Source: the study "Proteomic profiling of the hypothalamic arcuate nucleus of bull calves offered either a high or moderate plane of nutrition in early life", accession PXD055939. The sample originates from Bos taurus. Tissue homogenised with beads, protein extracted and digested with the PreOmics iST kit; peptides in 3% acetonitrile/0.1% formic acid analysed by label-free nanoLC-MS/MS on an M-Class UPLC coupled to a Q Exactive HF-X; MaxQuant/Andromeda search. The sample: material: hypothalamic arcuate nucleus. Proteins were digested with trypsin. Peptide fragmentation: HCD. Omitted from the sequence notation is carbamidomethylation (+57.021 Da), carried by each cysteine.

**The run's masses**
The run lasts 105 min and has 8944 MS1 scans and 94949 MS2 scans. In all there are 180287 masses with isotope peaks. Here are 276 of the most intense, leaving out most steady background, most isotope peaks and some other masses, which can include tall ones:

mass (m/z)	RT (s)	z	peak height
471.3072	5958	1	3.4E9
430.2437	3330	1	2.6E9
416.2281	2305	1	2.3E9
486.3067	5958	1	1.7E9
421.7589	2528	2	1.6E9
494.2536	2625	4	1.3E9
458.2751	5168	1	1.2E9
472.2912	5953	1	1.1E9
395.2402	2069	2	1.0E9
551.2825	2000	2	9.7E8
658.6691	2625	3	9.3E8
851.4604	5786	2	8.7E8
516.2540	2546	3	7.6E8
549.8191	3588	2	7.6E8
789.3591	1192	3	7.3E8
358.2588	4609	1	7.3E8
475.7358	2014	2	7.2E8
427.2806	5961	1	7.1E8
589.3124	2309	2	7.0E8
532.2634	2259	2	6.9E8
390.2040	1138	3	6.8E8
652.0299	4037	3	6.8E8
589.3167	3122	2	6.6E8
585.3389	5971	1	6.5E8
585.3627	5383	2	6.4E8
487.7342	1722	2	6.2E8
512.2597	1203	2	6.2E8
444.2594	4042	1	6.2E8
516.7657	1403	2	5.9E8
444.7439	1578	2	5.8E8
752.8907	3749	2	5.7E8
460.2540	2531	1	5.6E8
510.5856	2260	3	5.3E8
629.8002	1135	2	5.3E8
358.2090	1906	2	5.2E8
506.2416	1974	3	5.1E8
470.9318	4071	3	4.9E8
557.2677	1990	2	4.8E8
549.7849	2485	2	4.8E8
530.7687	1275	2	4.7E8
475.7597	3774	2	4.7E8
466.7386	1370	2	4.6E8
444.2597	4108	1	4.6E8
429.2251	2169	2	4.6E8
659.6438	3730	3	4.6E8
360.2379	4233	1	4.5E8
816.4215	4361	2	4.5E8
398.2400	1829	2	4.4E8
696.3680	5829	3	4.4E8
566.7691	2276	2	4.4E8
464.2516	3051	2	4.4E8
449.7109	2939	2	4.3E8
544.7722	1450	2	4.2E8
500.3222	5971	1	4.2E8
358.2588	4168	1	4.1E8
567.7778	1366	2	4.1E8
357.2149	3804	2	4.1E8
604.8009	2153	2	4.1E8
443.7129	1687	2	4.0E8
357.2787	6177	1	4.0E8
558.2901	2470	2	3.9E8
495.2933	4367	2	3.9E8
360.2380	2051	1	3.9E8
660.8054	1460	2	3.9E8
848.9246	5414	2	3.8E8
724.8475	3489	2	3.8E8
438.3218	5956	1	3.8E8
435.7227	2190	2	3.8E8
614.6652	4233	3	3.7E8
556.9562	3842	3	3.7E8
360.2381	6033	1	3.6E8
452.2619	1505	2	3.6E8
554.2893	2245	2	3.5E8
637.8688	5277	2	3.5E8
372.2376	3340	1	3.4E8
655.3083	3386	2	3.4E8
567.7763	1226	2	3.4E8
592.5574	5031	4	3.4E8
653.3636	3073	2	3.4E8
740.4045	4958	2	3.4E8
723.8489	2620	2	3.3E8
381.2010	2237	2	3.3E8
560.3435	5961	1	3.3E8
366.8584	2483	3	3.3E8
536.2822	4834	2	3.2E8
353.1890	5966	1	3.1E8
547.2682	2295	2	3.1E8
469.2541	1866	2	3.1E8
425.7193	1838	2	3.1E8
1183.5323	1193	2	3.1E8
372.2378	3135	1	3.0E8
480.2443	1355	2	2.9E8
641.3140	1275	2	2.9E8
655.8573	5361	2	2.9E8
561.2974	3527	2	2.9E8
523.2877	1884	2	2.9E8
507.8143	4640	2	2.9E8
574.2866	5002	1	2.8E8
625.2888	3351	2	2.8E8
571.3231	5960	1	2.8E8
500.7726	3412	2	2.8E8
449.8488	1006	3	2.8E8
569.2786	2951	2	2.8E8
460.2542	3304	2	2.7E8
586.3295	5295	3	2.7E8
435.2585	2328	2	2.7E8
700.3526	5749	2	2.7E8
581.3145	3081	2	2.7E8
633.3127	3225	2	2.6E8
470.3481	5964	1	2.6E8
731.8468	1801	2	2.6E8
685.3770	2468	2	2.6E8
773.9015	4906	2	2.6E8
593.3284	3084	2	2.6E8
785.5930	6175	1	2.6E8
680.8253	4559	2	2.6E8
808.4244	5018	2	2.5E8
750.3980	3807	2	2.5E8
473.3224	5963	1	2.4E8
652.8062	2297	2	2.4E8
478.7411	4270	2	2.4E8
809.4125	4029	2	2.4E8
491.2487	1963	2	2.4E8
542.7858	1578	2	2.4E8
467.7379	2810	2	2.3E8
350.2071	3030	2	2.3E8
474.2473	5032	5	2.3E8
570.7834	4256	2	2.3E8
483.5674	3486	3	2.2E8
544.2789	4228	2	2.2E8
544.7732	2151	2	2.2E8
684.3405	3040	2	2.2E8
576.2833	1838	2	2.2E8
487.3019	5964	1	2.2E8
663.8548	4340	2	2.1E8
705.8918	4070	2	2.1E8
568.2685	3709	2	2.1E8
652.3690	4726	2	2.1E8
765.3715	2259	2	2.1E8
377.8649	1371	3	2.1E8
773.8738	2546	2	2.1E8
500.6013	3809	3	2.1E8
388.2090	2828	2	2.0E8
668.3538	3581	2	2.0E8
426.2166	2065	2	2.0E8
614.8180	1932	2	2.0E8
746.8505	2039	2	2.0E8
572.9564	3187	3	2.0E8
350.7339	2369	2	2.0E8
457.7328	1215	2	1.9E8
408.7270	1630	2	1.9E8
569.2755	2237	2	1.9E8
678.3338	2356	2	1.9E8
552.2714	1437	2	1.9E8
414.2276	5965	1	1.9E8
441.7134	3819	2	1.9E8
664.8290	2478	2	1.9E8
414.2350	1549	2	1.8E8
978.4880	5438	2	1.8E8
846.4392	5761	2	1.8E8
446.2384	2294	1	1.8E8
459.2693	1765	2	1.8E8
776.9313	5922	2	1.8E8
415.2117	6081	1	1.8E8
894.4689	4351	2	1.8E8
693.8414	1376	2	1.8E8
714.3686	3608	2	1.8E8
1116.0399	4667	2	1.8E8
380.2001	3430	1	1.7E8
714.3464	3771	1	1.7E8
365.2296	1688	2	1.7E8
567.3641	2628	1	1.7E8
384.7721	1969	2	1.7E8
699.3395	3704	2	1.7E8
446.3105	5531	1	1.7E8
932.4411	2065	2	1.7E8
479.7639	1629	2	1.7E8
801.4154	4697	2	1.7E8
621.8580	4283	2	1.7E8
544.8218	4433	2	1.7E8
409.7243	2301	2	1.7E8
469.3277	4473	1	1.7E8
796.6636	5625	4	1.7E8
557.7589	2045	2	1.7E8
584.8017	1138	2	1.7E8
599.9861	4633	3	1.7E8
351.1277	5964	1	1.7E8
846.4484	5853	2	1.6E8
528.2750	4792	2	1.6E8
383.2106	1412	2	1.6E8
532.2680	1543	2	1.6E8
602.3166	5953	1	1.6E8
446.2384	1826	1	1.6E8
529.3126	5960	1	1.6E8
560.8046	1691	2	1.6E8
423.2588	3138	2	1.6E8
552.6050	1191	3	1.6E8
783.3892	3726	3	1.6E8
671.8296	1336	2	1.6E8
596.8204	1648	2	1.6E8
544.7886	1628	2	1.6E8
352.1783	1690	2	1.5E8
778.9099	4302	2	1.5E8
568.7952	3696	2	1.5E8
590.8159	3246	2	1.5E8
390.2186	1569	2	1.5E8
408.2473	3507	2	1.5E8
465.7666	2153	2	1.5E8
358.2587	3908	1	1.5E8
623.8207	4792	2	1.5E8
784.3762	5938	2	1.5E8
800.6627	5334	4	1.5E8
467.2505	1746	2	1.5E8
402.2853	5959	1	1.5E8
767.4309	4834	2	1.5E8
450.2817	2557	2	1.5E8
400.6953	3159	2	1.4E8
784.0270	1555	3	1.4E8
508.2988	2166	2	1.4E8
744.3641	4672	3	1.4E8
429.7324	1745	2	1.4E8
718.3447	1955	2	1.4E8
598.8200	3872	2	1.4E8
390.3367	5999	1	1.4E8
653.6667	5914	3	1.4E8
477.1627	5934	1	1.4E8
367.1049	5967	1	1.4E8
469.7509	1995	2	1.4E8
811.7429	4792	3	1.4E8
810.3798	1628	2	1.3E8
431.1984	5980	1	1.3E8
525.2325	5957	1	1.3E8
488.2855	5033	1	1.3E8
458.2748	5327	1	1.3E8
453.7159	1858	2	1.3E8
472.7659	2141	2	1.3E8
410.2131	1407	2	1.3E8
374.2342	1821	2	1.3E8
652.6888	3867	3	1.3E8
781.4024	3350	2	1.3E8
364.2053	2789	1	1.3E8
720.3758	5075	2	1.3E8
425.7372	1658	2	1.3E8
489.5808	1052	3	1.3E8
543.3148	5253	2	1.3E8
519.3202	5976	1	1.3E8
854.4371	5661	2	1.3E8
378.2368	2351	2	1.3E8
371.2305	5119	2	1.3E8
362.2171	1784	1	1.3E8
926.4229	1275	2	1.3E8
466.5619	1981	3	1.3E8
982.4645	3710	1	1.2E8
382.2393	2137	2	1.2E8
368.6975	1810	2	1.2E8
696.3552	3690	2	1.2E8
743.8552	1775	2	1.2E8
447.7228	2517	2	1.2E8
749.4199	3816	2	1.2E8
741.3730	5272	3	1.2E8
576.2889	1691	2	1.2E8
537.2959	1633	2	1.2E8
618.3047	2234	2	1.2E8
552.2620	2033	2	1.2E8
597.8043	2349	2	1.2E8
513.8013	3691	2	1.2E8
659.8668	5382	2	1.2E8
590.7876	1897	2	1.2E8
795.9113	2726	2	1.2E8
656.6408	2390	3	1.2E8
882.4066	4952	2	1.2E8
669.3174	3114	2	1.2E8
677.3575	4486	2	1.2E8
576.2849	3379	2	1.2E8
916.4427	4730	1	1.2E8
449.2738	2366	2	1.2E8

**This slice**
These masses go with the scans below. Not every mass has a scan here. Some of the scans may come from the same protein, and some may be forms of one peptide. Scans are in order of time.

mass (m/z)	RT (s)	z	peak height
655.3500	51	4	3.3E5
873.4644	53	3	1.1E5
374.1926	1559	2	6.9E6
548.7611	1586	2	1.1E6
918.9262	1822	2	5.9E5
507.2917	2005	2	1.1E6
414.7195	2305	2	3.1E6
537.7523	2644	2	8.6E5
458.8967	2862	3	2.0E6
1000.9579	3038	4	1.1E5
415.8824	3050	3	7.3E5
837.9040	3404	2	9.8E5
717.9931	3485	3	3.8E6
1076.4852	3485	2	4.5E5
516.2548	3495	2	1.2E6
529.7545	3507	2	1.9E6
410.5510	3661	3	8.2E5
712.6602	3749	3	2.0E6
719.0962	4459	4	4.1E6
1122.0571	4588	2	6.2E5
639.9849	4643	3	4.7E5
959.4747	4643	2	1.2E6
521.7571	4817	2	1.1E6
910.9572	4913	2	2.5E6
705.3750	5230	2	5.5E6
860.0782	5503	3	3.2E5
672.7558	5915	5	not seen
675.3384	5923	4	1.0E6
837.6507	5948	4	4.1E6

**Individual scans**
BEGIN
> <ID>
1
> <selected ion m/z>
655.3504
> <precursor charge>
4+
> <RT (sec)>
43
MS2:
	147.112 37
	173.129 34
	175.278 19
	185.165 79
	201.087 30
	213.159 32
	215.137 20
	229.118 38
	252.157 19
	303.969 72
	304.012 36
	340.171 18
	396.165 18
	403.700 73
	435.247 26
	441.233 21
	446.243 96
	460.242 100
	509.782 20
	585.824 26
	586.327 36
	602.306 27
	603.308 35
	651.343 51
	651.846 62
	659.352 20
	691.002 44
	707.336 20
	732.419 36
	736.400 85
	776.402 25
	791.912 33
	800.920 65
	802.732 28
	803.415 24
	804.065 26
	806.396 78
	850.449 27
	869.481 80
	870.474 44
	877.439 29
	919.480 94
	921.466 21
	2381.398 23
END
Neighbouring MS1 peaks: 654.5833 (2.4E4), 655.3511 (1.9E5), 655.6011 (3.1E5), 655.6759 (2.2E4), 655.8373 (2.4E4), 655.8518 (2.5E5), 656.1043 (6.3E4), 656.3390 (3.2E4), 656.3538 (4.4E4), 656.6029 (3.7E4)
Putative peptide: VIHDHFGIVEGLMTTVHAITATQK
Confidence: 0.90
Source protein: Glyceraldehyde-3-phosphate dehydrogenase (GAPDH, P10096)
Interpreted peaks:
y1	147.112
a2	185.165
b2	213.159
IT internal	215.137
VE internal	229.118
b7 2+	403.700
y8 2+	435.247
b8 2+	460.242
b9 2+	509.782
y11 2+	585.824
y11 2+ isotope	586.327
b5	602.306
y12 2+	651.343
y12 2+ isotope	651.846
b12 2+	659.352
y7	732.419
y14 2+	736.400
y15-H2O 2+	791.912
y15 2+	800.920
y22 3+	802.732
b7	806.396
y16 2+	850.449
y8	869.481
b8	919.480

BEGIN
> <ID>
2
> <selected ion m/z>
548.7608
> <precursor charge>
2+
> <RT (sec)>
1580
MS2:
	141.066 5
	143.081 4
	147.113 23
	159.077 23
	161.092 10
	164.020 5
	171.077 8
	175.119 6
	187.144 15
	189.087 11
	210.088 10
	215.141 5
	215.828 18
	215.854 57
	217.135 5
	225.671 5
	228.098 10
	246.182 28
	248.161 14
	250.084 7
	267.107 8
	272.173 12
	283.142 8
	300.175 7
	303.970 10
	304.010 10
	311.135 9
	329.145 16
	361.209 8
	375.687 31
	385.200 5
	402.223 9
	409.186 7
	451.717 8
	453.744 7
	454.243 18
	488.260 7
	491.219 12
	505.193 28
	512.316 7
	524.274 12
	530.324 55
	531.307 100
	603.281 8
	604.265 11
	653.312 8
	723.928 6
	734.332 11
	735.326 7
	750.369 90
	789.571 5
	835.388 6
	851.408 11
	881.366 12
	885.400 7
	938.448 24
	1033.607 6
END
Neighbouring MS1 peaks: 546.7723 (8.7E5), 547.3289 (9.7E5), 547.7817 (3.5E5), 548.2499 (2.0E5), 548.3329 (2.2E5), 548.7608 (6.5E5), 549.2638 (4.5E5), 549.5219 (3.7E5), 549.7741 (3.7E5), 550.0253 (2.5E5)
Putative peptide: GTSTPEYDVK
Confidence: 0.99
Source protein: Calpain-5 (CAPN5, F1MQD1)
Interpreted peaks:
b2-H2O	141.066
y1	147.113
b2	159.077
b3-H2O	228.098
y2	246.182
b4-H2O	329.145
y3	361.209
y6 2+	375.687
PEYD internal	505.193
y4	524.274
PEYDV internal	604.265
y5	653.312
y6	750.369
y7	851.408
y8	938.448

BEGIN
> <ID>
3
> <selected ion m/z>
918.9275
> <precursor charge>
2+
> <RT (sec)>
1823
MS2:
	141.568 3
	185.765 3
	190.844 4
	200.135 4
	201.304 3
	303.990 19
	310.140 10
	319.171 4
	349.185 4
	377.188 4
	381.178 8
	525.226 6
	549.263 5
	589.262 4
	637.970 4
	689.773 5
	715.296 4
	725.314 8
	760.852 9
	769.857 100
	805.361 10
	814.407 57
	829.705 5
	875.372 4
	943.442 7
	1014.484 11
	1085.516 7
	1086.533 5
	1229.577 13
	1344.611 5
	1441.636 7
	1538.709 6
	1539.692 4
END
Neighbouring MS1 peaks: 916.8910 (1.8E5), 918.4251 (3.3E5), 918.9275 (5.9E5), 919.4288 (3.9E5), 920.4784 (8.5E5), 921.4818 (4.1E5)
Putative peptide: EPAPPN[+0.9840]GSAAEPPATEGSR with an M+1 precursor
Confidence: 0.90
Source protein: Paralemmin-1 (PALM, F1N3Q4)
Interpreted peaks:
PPN[+0.9840] internal	310.140
y3	319.171
b4-H2O	377.188
APPN[+0.9840] internal	381.178
PPN[+0.9840]GSA internal	525.226
y5	549.263
b6-H2O	589.262
y16-H2O 2+	760.852
y16 2+	769.857
y17 2+	805.361
y8	814.407
y9	943.442
y10	1014.484
y11	1085.516
y13	1229.577
y14	1344.611
y15	1441.636
y16	1538.709

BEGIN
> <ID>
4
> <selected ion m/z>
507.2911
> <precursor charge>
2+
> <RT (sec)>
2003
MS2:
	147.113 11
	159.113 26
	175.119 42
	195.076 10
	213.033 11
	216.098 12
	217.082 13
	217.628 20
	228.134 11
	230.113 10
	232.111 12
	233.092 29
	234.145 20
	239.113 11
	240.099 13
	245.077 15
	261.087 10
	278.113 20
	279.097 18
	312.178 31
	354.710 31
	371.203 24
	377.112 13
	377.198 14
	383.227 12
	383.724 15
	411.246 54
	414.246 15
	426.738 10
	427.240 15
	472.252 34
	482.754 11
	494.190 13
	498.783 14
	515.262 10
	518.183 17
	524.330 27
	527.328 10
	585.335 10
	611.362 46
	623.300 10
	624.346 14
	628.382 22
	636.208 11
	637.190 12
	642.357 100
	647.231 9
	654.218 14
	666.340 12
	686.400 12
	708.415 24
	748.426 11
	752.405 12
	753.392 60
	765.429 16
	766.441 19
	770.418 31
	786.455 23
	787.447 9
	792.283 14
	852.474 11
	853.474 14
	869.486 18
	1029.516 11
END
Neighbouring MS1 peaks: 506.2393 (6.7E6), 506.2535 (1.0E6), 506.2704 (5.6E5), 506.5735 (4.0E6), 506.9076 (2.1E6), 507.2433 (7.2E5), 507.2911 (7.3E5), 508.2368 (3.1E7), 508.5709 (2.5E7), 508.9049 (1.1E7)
Putative peptide: LNSATIAAPR
Confidence: 0.70
Source protein: Neurocan core protein (NCAN, F1N2Y8), if the peptide is right
Interpreted peaks:
y1	175.119
b2	228.134
y4	414.246
precursor-NH3 2+	498.783
y5	527.328
y6-NH3	611.362
y6	628.382
y8	786.455

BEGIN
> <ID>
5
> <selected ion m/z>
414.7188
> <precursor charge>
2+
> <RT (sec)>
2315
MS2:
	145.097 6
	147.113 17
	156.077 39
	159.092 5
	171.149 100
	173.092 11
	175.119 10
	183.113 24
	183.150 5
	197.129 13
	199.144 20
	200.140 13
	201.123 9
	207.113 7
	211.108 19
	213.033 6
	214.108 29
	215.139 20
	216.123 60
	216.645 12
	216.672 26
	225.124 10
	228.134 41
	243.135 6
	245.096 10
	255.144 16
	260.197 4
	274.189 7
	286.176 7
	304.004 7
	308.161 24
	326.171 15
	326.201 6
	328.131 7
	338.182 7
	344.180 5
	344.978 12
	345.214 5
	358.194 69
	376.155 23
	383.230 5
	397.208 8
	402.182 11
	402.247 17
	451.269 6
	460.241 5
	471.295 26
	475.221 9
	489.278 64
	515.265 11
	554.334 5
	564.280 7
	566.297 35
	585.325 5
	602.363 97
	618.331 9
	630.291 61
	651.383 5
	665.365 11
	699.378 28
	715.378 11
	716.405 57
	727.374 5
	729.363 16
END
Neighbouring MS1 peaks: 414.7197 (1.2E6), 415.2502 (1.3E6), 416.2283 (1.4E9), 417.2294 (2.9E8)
Putative peptide: VVDLM[+15.9949]VH
Confidence: 0.99
Source protein: Glyceraldehyde-3-phosphate dehydrogenase (GAPDH, P10096)
Interpreted peaks:
y1	156.077
a2	171.149
b2	199.144
y2	255.144
a3	286.176
y3-CH4SO	338.182
DLM[+15.9949] internal	376.155
y3	402.182
y4-CH4SO	451.269
VDLM[+15.9949] internal	475.221
y4	515.265
y5-CH4SO	566.297
y5	630.291
y6-CH4SO	665.365
y6	729.363

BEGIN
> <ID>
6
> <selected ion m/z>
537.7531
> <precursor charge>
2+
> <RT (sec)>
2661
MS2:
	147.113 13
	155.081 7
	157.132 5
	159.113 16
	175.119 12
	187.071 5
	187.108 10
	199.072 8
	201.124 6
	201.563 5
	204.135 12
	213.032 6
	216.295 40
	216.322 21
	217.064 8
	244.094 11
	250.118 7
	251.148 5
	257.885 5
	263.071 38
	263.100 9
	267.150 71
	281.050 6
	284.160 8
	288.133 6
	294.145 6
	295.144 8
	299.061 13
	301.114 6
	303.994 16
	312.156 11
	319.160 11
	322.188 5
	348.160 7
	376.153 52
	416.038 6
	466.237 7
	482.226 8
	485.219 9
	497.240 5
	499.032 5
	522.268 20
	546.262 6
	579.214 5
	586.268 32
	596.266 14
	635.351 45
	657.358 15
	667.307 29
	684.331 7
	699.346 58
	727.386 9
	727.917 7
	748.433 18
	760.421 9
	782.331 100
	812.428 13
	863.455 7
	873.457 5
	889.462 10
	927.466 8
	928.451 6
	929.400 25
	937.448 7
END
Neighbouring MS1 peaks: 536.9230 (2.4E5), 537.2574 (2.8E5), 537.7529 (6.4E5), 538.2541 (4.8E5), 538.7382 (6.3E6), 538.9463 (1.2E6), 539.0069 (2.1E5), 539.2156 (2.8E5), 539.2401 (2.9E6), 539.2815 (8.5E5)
Putative peptide: M[+15.9949]DILTYM[+15.9949]R
Confidence: 0.99
Source protein: Glutathione peroxidase 3 (GPX3, P37141)
Interpreted peaks:
y1	175.119
b2-CH4SO	199.072
b2	263.071
b3-CH4SO	312.156
a3	348.160
b3	376.153
y3	485.219
y4-CH4SO	522.268
y4	586.268
y5-CH4SO	635.351
y5	699.346
y6-CH4SO	748.433
y6	812.428
y7	927.466
Apparently also in the isolation window: FFDANYDGK/2 at m/z 538.74, with y1 147.113, y2 204.135, b2 295.144, y3 319.160, y4 482.226, y5 596.266, y6 667.307, y7 782.331, y8 929.400

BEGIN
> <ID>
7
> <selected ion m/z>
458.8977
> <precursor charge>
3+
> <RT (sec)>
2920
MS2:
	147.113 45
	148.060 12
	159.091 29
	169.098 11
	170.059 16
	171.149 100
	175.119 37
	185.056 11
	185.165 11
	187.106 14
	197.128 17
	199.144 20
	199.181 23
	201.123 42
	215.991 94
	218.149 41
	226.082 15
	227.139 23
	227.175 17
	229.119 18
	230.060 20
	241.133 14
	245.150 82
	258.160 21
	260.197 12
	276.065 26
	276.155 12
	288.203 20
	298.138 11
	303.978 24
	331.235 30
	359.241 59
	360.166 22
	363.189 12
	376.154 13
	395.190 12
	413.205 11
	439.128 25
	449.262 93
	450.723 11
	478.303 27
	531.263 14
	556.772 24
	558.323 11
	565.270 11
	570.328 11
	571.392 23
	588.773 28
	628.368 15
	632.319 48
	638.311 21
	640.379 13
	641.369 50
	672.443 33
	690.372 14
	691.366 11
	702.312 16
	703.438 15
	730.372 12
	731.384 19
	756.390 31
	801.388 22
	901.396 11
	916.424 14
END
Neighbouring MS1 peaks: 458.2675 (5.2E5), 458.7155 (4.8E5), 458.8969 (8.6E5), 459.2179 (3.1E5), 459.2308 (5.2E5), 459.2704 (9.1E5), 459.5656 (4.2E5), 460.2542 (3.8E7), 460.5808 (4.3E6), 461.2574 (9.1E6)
Relative to scan 5, the neutral mass is about 546.25 Da heavier. Recurring here: scan 5's b2. Shifted by that mass: that scan's y1 to 702.312 (y6 here), y2 to 801.388 (y7 here).
Putative peptide: VVDLM[+15.9949]VHMASKE
Confidence: 0.99
Source protein: Glyceraldehyde-3-phosphate dehydrogenase (GAPDH, P10096)
Interpreted peaks:
y1	148.060
a2	171.149
b2	199.144
y2	276.155
y3	363.189
y9 2+	531.263
y10-CH4SO 2+	556.772
y5	565.270
y10 2+	588.773
y11 2+	638.311
y6	702.312
y7	801.388
Apparently also in the isolation window: CDYFLAK/2 at m/z 458.72, with y1 147.113, y2 218.149, b2 276.065, y3 331.235, b3 439.128, y4 478.303, y5 641.369, y6 756.390

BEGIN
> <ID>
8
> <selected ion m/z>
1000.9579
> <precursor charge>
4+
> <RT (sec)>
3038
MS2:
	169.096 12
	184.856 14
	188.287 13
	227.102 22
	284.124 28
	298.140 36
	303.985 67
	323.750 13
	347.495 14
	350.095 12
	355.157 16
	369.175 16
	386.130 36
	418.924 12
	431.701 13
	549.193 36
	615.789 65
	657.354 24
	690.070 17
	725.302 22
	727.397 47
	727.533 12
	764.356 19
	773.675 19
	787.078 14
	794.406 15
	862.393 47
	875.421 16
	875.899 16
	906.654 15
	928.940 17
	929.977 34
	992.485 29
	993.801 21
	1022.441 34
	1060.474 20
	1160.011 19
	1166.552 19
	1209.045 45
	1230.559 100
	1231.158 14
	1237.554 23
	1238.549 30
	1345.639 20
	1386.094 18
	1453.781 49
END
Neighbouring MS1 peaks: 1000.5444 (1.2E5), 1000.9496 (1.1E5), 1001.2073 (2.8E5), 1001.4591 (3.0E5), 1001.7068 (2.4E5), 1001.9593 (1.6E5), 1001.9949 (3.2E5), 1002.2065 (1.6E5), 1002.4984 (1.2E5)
Putative peptide: EPAPPN[+0.9840]GSAAEPPATEGSREENQVGPEAPAAEPQDLDM[+15.9949]K
Confidence: 0.45
Not ruled out: EPAPPN[+0.9840]GSAAEPPATEGSREENQVGPEAPAAEP[+15.9949]QDLDMK [0.05]
Too few site-determining ions to place the modification firmly.
Source protein: Paralemmin-1 (PALM, F1N3Q4), if the peptide is right
Interpreted peaks, assuming the first:
b2	227.102
GPE internal	284.124
b3	298.140
AAEP internal	369.175
y7 2+	431.701
y11 2+	615.789
y14 2+	764.356
y7	862.393
y28 3+	993.801
b11	1022.441
y30 3+	1060.474
b24 2+	1209.045
y11	1230.559
b25 2+	1237.554

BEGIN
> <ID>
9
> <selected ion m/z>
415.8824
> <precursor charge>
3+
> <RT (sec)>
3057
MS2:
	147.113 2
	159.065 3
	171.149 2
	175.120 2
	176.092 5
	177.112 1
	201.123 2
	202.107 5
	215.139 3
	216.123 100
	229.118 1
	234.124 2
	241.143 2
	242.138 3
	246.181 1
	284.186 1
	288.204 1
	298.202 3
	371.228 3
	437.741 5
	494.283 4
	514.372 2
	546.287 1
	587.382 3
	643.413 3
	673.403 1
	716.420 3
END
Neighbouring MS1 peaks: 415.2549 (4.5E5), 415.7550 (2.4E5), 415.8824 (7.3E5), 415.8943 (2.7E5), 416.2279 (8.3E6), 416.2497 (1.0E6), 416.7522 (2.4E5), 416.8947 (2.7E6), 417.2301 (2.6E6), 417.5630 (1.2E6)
Putative peptide: VVDLM[+15.9949]VHMASK
Confidence: 0.35
Not ruled out: VVDLMVHM[+15.9949]ASK [0.25]
Too few site-determining ions to place the modification firmly.
Source protein: Glyceraldehyde-3-phosphate dehydrogenase (GAPDH, P10096), if the peptide is right
Interpreted peaks, assuming the first:
y1	147.113
a2	171.149

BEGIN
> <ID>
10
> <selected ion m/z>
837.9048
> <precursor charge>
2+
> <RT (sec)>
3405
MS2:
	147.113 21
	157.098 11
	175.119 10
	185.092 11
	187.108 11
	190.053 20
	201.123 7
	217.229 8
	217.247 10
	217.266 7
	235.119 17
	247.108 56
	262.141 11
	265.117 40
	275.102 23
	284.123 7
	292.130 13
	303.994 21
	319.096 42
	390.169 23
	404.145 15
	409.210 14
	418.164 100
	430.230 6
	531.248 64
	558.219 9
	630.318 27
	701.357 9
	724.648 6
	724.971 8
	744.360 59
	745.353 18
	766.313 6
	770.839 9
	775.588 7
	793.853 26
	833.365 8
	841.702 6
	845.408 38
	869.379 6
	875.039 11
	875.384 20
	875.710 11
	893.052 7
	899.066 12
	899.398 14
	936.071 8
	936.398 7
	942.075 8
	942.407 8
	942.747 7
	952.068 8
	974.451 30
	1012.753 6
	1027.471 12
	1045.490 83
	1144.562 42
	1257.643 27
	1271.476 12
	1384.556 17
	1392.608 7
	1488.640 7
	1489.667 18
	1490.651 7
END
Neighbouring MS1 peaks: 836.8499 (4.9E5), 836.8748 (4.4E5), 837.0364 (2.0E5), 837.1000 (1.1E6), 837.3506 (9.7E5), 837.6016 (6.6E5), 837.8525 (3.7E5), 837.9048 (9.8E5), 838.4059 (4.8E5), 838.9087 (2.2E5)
Putative peptide: [+42.0106]-M[+15.9949]EVLVAETPSQQER
Confidence: 0.99
Source protein: Paralemmin-1 (PALM, F1N3Q4)
Interpreted peaks:
PS-CO internal	157.098
y1	175.119
PS internal	185.092
b1	190.053
b2	319.096
a3	390.169
b3	418.164
b4	531.248
b5	630.318
b6	701.357
y6	744.360
y7	845.408
y8	974.451
y9-H2O	1027.471
y9	1045.490
y10	1144.562
y11	1257.643

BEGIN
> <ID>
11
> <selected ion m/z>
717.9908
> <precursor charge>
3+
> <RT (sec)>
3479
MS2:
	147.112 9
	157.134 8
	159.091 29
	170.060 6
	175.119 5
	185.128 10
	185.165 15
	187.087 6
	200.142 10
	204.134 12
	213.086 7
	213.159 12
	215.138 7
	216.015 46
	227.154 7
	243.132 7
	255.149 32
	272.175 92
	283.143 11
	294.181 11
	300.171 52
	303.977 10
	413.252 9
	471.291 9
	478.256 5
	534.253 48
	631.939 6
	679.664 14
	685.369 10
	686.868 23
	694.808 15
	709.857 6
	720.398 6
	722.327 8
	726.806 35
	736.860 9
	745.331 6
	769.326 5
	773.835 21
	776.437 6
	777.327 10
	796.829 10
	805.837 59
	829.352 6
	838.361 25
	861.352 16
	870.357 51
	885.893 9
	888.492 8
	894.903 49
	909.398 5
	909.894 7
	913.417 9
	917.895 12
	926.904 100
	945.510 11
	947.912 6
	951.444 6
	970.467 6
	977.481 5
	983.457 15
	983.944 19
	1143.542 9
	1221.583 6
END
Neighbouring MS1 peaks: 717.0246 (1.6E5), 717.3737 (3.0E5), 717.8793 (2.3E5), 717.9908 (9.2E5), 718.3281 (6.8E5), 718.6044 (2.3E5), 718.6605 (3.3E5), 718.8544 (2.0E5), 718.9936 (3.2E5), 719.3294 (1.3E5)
Putative peptide: WLLEGTPSSASEGDEDM[+15.9949]RR
Confidence: 0.99
Source protein: Paralemmin-1 (PALM, F1N3Q4)
Interpreted peaks:
imm W	159.091
y1	175.119
LE-CO internal	215.138
LE internal	243.132
a2	272.175
b2	300.171
b3	413.252
y3	478.256
y13-CH4SO 2+	694.808
y5	722.327
y13 2+	726.806
y14-CH4SO 2+	745.331
y15-CH4SO 2+	773.835
y14 2+	777.327
y15-H2O 2+	796.829
y15 2+	805.837
y16-CH4SO 2+	838.361
y16-H2O 2+	861.352
y16 2+	870.357
y17-CH4SO 2+	894.903
y17-H2O 2+	917.895
y17 2+	926.904
y18-CH4SO 2+	951.444
y18 2+	983.457

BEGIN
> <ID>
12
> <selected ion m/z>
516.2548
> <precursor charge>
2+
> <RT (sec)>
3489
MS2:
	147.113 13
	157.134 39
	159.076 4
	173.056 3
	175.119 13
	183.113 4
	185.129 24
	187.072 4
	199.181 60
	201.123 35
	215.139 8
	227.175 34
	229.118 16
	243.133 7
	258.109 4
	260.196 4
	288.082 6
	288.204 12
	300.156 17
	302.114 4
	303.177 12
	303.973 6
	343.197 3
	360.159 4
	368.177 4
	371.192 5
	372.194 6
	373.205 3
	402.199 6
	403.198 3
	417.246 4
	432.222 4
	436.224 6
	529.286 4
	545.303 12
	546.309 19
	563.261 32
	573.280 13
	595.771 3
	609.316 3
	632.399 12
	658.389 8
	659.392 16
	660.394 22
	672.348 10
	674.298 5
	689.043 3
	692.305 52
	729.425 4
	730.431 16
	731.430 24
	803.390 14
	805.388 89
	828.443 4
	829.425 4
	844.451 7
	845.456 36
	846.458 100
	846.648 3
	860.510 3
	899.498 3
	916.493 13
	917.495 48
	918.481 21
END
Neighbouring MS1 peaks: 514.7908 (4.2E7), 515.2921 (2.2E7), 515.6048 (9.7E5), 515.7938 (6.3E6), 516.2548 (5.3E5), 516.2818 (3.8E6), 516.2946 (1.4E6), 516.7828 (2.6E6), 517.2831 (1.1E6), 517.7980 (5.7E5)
Putative peptide: DLMVHMASK
Confidence: 0.70
Source protein: Glyceraldehyde-3-phosphate dehydrogenase (GAPDH, P10096), if the peptide is right
Interpreted peaks:
y1	147.113
a2	201.123
b2	229.118
b3	360.159
y7 2+	402.199
y4	436.224
y5	573.280
y6	672.348
y7	803.390

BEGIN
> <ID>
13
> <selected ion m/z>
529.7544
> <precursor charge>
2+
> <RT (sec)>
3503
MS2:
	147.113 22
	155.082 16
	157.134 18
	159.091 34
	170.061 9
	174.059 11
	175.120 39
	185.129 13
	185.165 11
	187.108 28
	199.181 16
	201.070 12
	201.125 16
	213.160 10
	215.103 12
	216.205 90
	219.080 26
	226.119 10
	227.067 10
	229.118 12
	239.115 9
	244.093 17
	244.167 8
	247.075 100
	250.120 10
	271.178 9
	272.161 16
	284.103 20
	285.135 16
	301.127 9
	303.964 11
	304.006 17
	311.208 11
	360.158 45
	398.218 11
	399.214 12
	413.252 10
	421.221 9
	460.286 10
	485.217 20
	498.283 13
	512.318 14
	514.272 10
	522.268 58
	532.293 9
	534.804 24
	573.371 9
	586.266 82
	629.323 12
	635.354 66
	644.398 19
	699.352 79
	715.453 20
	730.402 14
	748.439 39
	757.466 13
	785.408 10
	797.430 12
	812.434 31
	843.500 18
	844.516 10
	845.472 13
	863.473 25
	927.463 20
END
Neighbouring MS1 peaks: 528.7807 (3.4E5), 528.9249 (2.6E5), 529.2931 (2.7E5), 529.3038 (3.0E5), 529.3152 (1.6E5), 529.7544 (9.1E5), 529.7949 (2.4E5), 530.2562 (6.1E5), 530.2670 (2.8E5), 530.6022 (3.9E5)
Relative to scan 6, the neutral mass is about 16.00 Da lighter. Shared peaks include scan 6's y1, y3, y4, y5, y6 and y7. Moved by the same mass: scan 6's b2 to 247.075, b3 to 360.158.
Putative peptide: MDILTYM[+15.9949]R
Confidence: 0.99
Source protein: Glutathione peroxidase 3 (GPX3, P37141)
Interpreted peaks:
y1	175.120
a2	219.080
b2	247.075
b3	360.158
y3-CH4SO	421.221
y3	485.217
y4-CH4SO	522.268
y4	586.266
y5-CH4SO	635.354
y5	699.352
y6-CH4SO	748.439
y6	812.434
y7	927.463

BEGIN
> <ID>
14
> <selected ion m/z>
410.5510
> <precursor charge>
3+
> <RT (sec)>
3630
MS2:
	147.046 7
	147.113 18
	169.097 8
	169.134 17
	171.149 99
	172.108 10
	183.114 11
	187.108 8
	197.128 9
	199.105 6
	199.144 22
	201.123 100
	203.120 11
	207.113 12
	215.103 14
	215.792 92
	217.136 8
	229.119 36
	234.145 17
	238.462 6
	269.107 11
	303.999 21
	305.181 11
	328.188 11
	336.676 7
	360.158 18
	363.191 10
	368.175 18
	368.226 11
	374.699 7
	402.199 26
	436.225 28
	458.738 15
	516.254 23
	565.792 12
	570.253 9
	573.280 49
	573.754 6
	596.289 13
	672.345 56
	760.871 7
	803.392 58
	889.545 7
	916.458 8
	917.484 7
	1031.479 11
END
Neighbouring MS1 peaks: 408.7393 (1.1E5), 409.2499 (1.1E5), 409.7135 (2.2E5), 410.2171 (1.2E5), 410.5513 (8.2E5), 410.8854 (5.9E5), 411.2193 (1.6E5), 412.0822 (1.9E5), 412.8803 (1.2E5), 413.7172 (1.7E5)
Compared with scan 7, this peptide measures about 145.04 Da lighter. Shared peaks include that scan's b2. Shifted by that mass, divided by the ion's charge: that scan's y9 2+ to 458.738 (y8 2+ here), y10 2+ to 516.254 (y9 2+ here), y11 2+ to 565.792 (y10 2+ here).
Putative peptide: VVDLMVHMASK
Confidence: 0.99
Source protein: Glyceraldehyde-3-phosphate dehydrogenase (GAPDH, P10096)
Interpreted peaks:
y1	147.113
a2	171.149
VD-CO internal	187.108
b2	199.144
DL-CO internal	201.123
VD internal	215.103
DL internal	229.119
y2	234.145
HM internal	269.107
y3	305.181
VDL internal	328.188
y6 2+	336.676
DLM internal	360.158
MVH internal	368.175
y7 2+	402.199
y4	436.225
y8 2+	458.738
y9 2+	516.254
y10 2+	565.792
y5	573.280
y6	672.345
y7	803.392
y8	916.458

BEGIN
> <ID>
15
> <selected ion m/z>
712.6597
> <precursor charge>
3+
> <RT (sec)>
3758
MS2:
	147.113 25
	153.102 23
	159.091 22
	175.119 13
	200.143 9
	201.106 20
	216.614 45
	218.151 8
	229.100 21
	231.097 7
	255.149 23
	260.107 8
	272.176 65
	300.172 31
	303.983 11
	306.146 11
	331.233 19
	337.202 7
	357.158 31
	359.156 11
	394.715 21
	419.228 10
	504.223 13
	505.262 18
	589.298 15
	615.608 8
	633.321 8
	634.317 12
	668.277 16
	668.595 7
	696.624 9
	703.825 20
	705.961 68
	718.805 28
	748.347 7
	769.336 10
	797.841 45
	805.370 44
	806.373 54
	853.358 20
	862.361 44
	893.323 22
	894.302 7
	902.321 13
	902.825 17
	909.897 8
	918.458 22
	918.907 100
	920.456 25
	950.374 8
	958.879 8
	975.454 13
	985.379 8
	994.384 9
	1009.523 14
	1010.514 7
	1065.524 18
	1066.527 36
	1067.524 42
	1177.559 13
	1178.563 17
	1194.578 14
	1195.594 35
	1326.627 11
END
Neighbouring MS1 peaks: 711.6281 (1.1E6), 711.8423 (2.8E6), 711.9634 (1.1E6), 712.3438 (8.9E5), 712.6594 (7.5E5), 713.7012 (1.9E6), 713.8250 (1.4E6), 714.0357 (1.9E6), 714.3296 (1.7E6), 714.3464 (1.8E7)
Compared with scan 11, the neutral mass is about 15.99 Da lighter. The peaks in common include scan 11's b2 and y1. Moved by the same mass, divided by the ion's charge: that scan's y13 2+ to 718.805, y14 2+ to 769.336, y15 2+ to 797.841, y16 2+ to 862.361, y17 2+ to 918.907.
Putative peptide: WLLEGTPSSASEGDEDMRR
Confidence: 0.90
Source protein: Paralemmin-1 (PALM, F1N3Q4)
Interpreted peaks:
imm W	159.091
y1	175.119
a2	272.176
b2	300.172
y8 2+	504.223
y13 2+	718.805
y14 2+	769.336
y15 2+	797.841
y16-H2O 2+	853.358
y16 2+	862.361
y17-H2O 2+	909.897
y17 2+	918.907
y18 2+	975.454

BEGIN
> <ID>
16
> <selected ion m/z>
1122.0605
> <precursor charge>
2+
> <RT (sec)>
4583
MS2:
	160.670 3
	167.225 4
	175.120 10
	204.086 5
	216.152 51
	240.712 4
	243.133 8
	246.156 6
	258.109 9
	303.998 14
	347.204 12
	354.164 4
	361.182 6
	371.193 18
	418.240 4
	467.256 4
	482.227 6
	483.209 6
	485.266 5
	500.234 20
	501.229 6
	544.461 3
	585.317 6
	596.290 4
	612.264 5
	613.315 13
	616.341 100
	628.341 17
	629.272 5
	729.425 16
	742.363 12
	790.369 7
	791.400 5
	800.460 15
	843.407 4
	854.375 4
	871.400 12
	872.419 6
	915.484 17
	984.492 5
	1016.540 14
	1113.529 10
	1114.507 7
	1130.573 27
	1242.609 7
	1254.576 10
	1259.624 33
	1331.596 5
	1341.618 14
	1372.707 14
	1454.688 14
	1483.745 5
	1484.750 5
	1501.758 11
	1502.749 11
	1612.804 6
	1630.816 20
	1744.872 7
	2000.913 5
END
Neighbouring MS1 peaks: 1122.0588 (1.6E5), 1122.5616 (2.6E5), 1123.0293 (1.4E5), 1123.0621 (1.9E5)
Putative peptide: LEQEIEELENTDALPTATAR
Confidence: 0.99
Source protein: Paralemmin-1 (PALM, F1N3Q4)
Interpreted peaks:
y1	175.120
b2	243.133
y2	246.156
EQ internal	258.109
y3	347.204
b3-NH3	354.164
b3	371.193
y4	418.240
b4-H2O	482.227
b4-NH3	483.209
b4	500.234
b5-NH3	596.290
b5	613.315
y6	616.341
y7	729.425
b6	742.363
y8	800.460
a7	843.407
b7-NH3	854.375
b7	871.400
y9	915.484
b8	984.492
y10	1016.540
b9	1113.529
y11	1130.573
y12-NH3	1242.609
y12	1259.624
y13	1372.707
y14-H2O	1483.745
y14-H2O isotope	1484.750
y14	1501.758
y14 isotope	1502.749
y15-H2O	1612.804
y15	1630.816
Apparently also in the isolation window: DLYANNVLSGGTTM[+15.9949]YPGIADR/2 at m/z 1122.54, with y3 361.182, y6 628.341, b7 790.369, y7 791.400, y12 1254.576, y13 1341.618, y14 1454.688

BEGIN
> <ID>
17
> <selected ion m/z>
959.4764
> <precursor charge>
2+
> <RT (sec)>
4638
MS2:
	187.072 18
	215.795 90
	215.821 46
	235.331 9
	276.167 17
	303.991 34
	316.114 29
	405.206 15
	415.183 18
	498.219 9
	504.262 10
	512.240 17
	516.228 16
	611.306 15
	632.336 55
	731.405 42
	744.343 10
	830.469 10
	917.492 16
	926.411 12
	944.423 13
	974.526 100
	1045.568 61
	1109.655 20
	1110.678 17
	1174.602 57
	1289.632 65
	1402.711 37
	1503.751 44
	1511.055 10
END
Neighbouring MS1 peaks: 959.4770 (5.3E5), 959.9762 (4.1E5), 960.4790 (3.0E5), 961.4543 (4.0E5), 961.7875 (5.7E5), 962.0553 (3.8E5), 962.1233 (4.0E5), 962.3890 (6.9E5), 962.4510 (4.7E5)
Putative peptide: ADEVTLN[+0.9840]EAGSVVGAVETR
Confidence: 0.99
Source protein: Paralemmin-1 (PALM, F1N3Q4)
Interpreted peaks:
b2	187.072
y2	276.167
b3	316.114
y3	405.206
b4	415.183
b5-H2O	498.219
b5	516.228
b6-H2O	611.306
y6	632.336
y7	731.405
b7	744.343
y8	830.469
y9	917.492
b9-H2O	926.411
b9	944.423
y10	974.526
y11	1045.568
y12	1174.602
y13	1289.632
y14	1402.711
y15	1503.751

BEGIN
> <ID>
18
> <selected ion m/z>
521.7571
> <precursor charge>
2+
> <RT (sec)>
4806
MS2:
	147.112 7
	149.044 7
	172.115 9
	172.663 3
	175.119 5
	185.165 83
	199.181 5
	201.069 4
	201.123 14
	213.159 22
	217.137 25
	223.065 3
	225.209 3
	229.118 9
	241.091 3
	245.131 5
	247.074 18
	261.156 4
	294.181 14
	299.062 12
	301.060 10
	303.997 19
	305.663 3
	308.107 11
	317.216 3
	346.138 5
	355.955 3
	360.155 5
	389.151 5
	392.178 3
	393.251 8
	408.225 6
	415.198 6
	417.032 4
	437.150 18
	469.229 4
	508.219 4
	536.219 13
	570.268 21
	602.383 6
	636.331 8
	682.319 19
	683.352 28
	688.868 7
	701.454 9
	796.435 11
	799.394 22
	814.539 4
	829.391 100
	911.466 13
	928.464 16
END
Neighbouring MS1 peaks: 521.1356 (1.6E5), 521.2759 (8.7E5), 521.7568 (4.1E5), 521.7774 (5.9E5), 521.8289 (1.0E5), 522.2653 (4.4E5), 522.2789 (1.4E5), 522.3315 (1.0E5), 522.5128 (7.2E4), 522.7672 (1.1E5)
Compared with scan 13, this peptide measures about 15.99 Da lighter. Recurring here: scan 13's b2, b3 and y1. Moved by the same mass: that scan's y4 to 570.268, y5 to 683.352, y6 to 796.435, y7 to 911.466.
Putative peptide: MDILTYMR
Confidence: 0.99
Source protein: Glutathione peroxidase 3 (GPX3, P37141)
Interpreted peaks:
y1	175.119
b2	247.074
b3	360.155
y4	570.268
y5	683.352
y6	796.435
y7	911.466

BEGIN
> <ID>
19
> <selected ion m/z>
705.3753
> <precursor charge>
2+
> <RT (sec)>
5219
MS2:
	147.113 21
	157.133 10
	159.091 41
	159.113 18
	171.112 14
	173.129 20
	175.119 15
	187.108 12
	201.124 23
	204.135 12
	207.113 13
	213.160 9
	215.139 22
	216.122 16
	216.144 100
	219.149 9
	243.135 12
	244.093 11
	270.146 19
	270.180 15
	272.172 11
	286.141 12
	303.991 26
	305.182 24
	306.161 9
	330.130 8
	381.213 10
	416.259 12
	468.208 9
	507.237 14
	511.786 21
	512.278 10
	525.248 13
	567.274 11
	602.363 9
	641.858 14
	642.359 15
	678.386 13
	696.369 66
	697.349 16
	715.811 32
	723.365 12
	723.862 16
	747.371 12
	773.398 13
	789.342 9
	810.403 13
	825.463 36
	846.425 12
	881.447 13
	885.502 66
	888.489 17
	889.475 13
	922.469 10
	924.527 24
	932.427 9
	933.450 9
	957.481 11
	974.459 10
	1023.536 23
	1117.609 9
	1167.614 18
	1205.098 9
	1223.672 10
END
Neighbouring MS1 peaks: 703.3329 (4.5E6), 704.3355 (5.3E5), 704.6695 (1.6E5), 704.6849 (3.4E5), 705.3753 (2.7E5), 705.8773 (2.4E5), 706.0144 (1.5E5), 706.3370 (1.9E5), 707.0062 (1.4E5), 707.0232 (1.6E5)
Putative peptide: ELGGEVFYVGLAR
Confidence: 0.99
Source protein: Neurocan core protein (NCAN, F1N2Y8)
Interpreted peaks:
y1	175.119
a2	215.139
b2	243.135
GGE internal	244.093
VGL internal	270.180
GEV internal	286.141
y4	416.259
b5-H2O	468.208
b6-H2O	567.274
y6	678.386
precursor-H2O 2+	696.369
y7	825.463
y8	924.527
y11	1167.614

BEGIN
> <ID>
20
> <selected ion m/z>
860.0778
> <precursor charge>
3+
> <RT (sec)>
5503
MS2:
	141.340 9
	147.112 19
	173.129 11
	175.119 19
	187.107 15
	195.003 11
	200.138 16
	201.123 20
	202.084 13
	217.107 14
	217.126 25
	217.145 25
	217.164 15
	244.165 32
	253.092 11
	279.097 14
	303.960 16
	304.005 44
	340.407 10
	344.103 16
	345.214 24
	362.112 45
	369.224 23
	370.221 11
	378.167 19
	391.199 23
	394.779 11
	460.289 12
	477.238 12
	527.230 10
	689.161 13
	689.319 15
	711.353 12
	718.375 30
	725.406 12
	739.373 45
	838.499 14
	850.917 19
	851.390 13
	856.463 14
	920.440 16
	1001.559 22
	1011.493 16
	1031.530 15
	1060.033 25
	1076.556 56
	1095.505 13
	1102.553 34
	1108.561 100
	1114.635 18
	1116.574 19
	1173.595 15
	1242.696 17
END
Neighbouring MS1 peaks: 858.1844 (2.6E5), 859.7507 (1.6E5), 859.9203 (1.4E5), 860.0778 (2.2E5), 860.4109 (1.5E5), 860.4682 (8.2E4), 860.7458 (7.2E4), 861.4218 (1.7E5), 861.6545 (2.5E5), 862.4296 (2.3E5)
Putative peptide: NSCPPTSELLGSPDRLFWEPM[+15.9949]K with an M+1 precursor
Confidence: 0.70
Not ruled out: NSCPPTSELLGSPDRLFWEP[+15.9949]MK with an M+1 precursor [0.20]
Too few site-determining ions to place the modification firmly.
Source protein: Glutathione peroxidase 3 (GPX3, P37141)
Interpreted peaks, assuming the first:
y1	147.112
b2	202.084
b3-H2O	344.103
b3	362.112
y3	391.199
y11 2+	711.353
y19 3+	739.373
y17 2+	1011.493
y18 2+	1060.033
y19-CH4SO 2+	1076.556
y19 2+	1108.561

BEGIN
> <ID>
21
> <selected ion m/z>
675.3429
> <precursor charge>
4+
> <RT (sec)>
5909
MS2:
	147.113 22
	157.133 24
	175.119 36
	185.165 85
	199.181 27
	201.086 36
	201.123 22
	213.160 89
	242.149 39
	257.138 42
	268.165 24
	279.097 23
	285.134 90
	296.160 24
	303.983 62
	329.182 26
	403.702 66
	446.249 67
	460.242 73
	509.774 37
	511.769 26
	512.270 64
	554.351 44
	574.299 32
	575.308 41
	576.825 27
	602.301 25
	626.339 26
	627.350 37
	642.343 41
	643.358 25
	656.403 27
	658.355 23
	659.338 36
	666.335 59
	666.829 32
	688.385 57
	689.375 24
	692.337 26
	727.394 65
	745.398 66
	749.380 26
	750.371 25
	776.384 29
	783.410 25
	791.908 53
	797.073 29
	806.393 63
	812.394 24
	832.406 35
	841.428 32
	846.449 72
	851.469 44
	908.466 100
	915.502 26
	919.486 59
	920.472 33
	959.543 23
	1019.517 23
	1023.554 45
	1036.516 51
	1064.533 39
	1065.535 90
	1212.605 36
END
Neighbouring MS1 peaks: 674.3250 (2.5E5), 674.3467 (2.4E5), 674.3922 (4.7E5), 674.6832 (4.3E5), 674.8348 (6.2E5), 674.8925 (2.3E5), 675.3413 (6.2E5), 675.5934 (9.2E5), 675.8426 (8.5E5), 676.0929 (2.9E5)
Putative peptide: VIHDHFGIVEGLMTTVHAITAT[+79.9663]QK
Confidence: 0.50
Not ruled out: VIHDHFGIVEGLMTTVHAIT[+79.9663]ATQK [0.40]
Too few site-determining ions to place the modification firmly.
Source protein: Glyceraldehyde-3-phosphate dehydrogenase (GAPDH, P10096)
Interpreted peaks, assuming the first:
y1	147.113
a2	185.165
b2	213.160
b7 2+	403.702
b8 2+	460.242
b9 2+	509.774
b10 2+	574.299
y11-H3PO4 2+	576.825
b5	602.301
y12-H3PO4 2+	642.343
y14-H3PO4 2+	727.394
b6	749.380
y14 2+	776.384
y15-H3PO4 2+	791.908
b7	806.393
y7	812.394
y15-NH3 2+	832.406
y8-H3PO4	851.469
b8	919.486
b22 2+	1212.605

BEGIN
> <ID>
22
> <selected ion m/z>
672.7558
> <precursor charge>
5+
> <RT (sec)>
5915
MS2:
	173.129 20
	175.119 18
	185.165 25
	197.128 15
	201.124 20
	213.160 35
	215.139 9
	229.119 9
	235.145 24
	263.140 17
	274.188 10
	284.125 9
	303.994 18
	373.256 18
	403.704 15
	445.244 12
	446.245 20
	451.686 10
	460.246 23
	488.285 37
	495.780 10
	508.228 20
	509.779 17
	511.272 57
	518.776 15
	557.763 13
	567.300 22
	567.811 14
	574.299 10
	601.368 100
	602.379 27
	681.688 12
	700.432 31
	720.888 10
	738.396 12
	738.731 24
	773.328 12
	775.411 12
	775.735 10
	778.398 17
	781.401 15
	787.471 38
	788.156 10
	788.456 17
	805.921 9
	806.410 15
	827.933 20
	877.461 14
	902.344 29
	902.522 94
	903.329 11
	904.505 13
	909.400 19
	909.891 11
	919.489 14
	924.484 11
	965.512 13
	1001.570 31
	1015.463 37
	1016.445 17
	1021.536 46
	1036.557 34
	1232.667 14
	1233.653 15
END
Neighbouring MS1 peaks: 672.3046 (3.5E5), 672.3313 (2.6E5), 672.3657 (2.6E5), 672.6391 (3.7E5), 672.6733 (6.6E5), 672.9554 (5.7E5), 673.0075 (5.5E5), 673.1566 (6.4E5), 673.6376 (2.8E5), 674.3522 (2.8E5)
Against scan 1, this peptide measures about 741.37 Da heavier. Recurring here: scan 1's b2, b7, b7 2+, b8, b8 2+ and b9 2+. Moved by the same mass, divided by the ion's charge: scan 1's y8 2+ to 805.921 (y16 2+ here).
Putative peptide: VIHDHFGIVEGLMTTVHAITATQKTVDGPSGK
Confidence: 0.90
Source protein: Glyceraldehyde-3-phosphate dehydrogenase (GAPDH, P10096)
Interpreted peaks:
a2	185.165
b2	213.160
b7 2+	403.704
y5	445.244
b8 2+	460.246
b9 2+	509.779
b10 2+	574.299
y20 3+	681.688
y22 3+	738.396
y22 3+ isotope	738.731
b14 2+	775.411
a7	778.398
y23 3+	781.401
y16 2+	805.921
b7	806.410
b8	919.489

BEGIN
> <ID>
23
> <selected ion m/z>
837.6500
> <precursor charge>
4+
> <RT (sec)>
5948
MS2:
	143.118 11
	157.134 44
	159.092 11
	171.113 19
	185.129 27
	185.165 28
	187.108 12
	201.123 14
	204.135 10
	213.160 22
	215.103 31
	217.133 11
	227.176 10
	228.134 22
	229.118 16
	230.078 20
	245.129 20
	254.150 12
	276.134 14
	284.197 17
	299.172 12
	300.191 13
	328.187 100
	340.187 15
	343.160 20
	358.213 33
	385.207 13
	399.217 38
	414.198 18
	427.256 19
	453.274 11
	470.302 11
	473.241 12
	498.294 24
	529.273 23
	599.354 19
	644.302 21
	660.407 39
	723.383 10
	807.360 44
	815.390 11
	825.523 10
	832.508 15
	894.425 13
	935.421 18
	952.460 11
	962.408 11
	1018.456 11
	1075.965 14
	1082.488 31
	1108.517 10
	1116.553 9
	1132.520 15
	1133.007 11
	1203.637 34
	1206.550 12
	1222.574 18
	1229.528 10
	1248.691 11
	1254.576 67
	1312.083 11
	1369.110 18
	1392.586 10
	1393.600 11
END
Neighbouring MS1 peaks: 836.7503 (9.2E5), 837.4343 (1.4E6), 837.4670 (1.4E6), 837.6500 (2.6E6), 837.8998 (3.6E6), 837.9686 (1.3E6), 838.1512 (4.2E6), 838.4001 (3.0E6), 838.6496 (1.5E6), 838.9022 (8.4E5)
Putative peptide: VDIVAINDPFIDLHYMVYM[+15.9949]FQYDSTHGK
Confidence: 0.99
Source protein: Glyceraldehyde-3-phosphate dehydrogenase (GAPDH, P10096)
Interpreted peaks:
a2	187.108
y2	204.135
b2	215.103
IVA internal	284.197
AIN internal	299.172
a3	300.191
b3	328.187
IND internal	343.160
PFI internal	358.213
AIND internal	414.198
b4	427.256
DPFI internal	473.241
b5	498.294
y5	529.273
y6	644.302
PFIDLH internal	723.383
y7	807.360
y8	935.421
y16 2+	1018.456
y17 2+	1075.965
y9	1082.488
y18 2+	1132.520
y20-CH4SO 2+	1222.574
y10	1229.528
y20 2+	1254.576
y21 2+	1312.083
y22 2+	1369.110
y11	1392.586
y11 isotope	1393.600

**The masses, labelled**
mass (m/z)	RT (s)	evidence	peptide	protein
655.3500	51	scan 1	VIHDHFGIVEGLMTTVHAITATQK	GAPDH
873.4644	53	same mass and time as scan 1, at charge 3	VIHDHFGIVEGLMTTVHAITATQK	GAPDH
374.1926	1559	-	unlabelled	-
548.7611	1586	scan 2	GTSTPEYDVK	CAPN5
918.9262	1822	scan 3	EPAPPN[+0.9840]GSAAEPPATEGSR with an M+1 precursor	PALM
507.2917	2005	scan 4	LNSATIAAPR (uncertain)	NCAN, if the peptide is right
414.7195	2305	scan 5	VVDLM[+15.9949]VH	GAPDH
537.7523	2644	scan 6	M[+15.9949]DILTYM[+15.9949]R	GPX3
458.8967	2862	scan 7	VVDLM[+15.9949]VHMASKE	GAPDH
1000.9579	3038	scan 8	EPAPPN[+0.9840]GSAAEPPATEGSREENQVGPEAPAAEPQDLDM[+15.9949]K (only a guess)	PALM, if the peptide is right
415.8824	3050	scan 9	VVDLM[+15.9949]VHMASK (only a guess)	GAPDH, if the peptide is right
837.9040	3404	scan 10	[+42.0106]-M[+15.9949]EVLVAETPSQQER	PALM
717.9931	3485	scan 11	WLLEGTPSSASEGDEDM[+15.9949]RR	PALM
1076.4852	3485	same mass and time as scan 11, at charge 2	WLLEGTPSSASEGDEDM[+15.9949]RR	PALM
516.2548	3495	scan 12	DLMVHMASK (uncertain)	GAPDH, if the peptide is right
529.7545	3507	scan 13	MDILTYM[+15.9949]R	GPX3
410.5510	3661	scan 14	VVDLMVHMASK	GAPDH
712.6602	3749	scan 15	WLLEGTPSSASEGDEDMRR	PALM
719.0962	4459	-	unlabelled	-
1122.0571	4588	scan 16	LEQEIEELENTDALPTATAR	PALM
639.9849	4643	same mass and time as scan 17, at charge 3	ADEVTLN[+0.9840]EAGSVVGAVETR	PALM
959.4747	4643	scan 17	ADEVTLN[+0.9840]EAGSVVGAVETR	PALM
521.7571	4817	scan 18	MDILTYMR	GPX3
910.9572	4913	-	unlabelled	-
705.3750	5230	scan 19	ELGGEVFYVGLAR	NCAN
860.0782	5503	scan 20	NSCPPTSELLGSPDRLFWEPM[+15.9949]K with an M+1 precursor (site uncertain)	GPX3
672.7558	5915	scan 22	VIHDHFGIVEGLMTTVHAITATQKTVDGPSGK	GAPDH
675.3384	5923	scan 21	VIHDHFGIVEGLMTTVHAITAT[+79.9663]QK (site uncertain)	GAPDH
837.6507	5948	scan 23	VDIVAINDPFIDLHYMVYM[+15.9949]FQYDSTHGK	GAPDH

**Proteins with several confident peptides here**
- Scans 1, 5, 7, 14, 21, 22 and 23: 6 peptides of Glyceraldehyde-3-phosphate dehydrogenase (GAPDH, P10096). These scans cover residues 26-53, 161-192 and 322-333 of its 333 residues. Scans 9 and 12 may belong here too.
- Scans 3, 10, 11, 15, 16 and 17: 5 peptides of Paralemmin-1 (PALM, F1N3Q4). These scans cover residues 1-14, 54-72, 91-110, 240-258 and 340-358 of its 388 residues. Scan 8 may belong here too.
- Scans 6, 13, 18 and 20: 2 peptides of Glutathione peroxidase 3 (GPX3, P37141). These scans cover residues 154-175 and 209-216 of its 226 residues.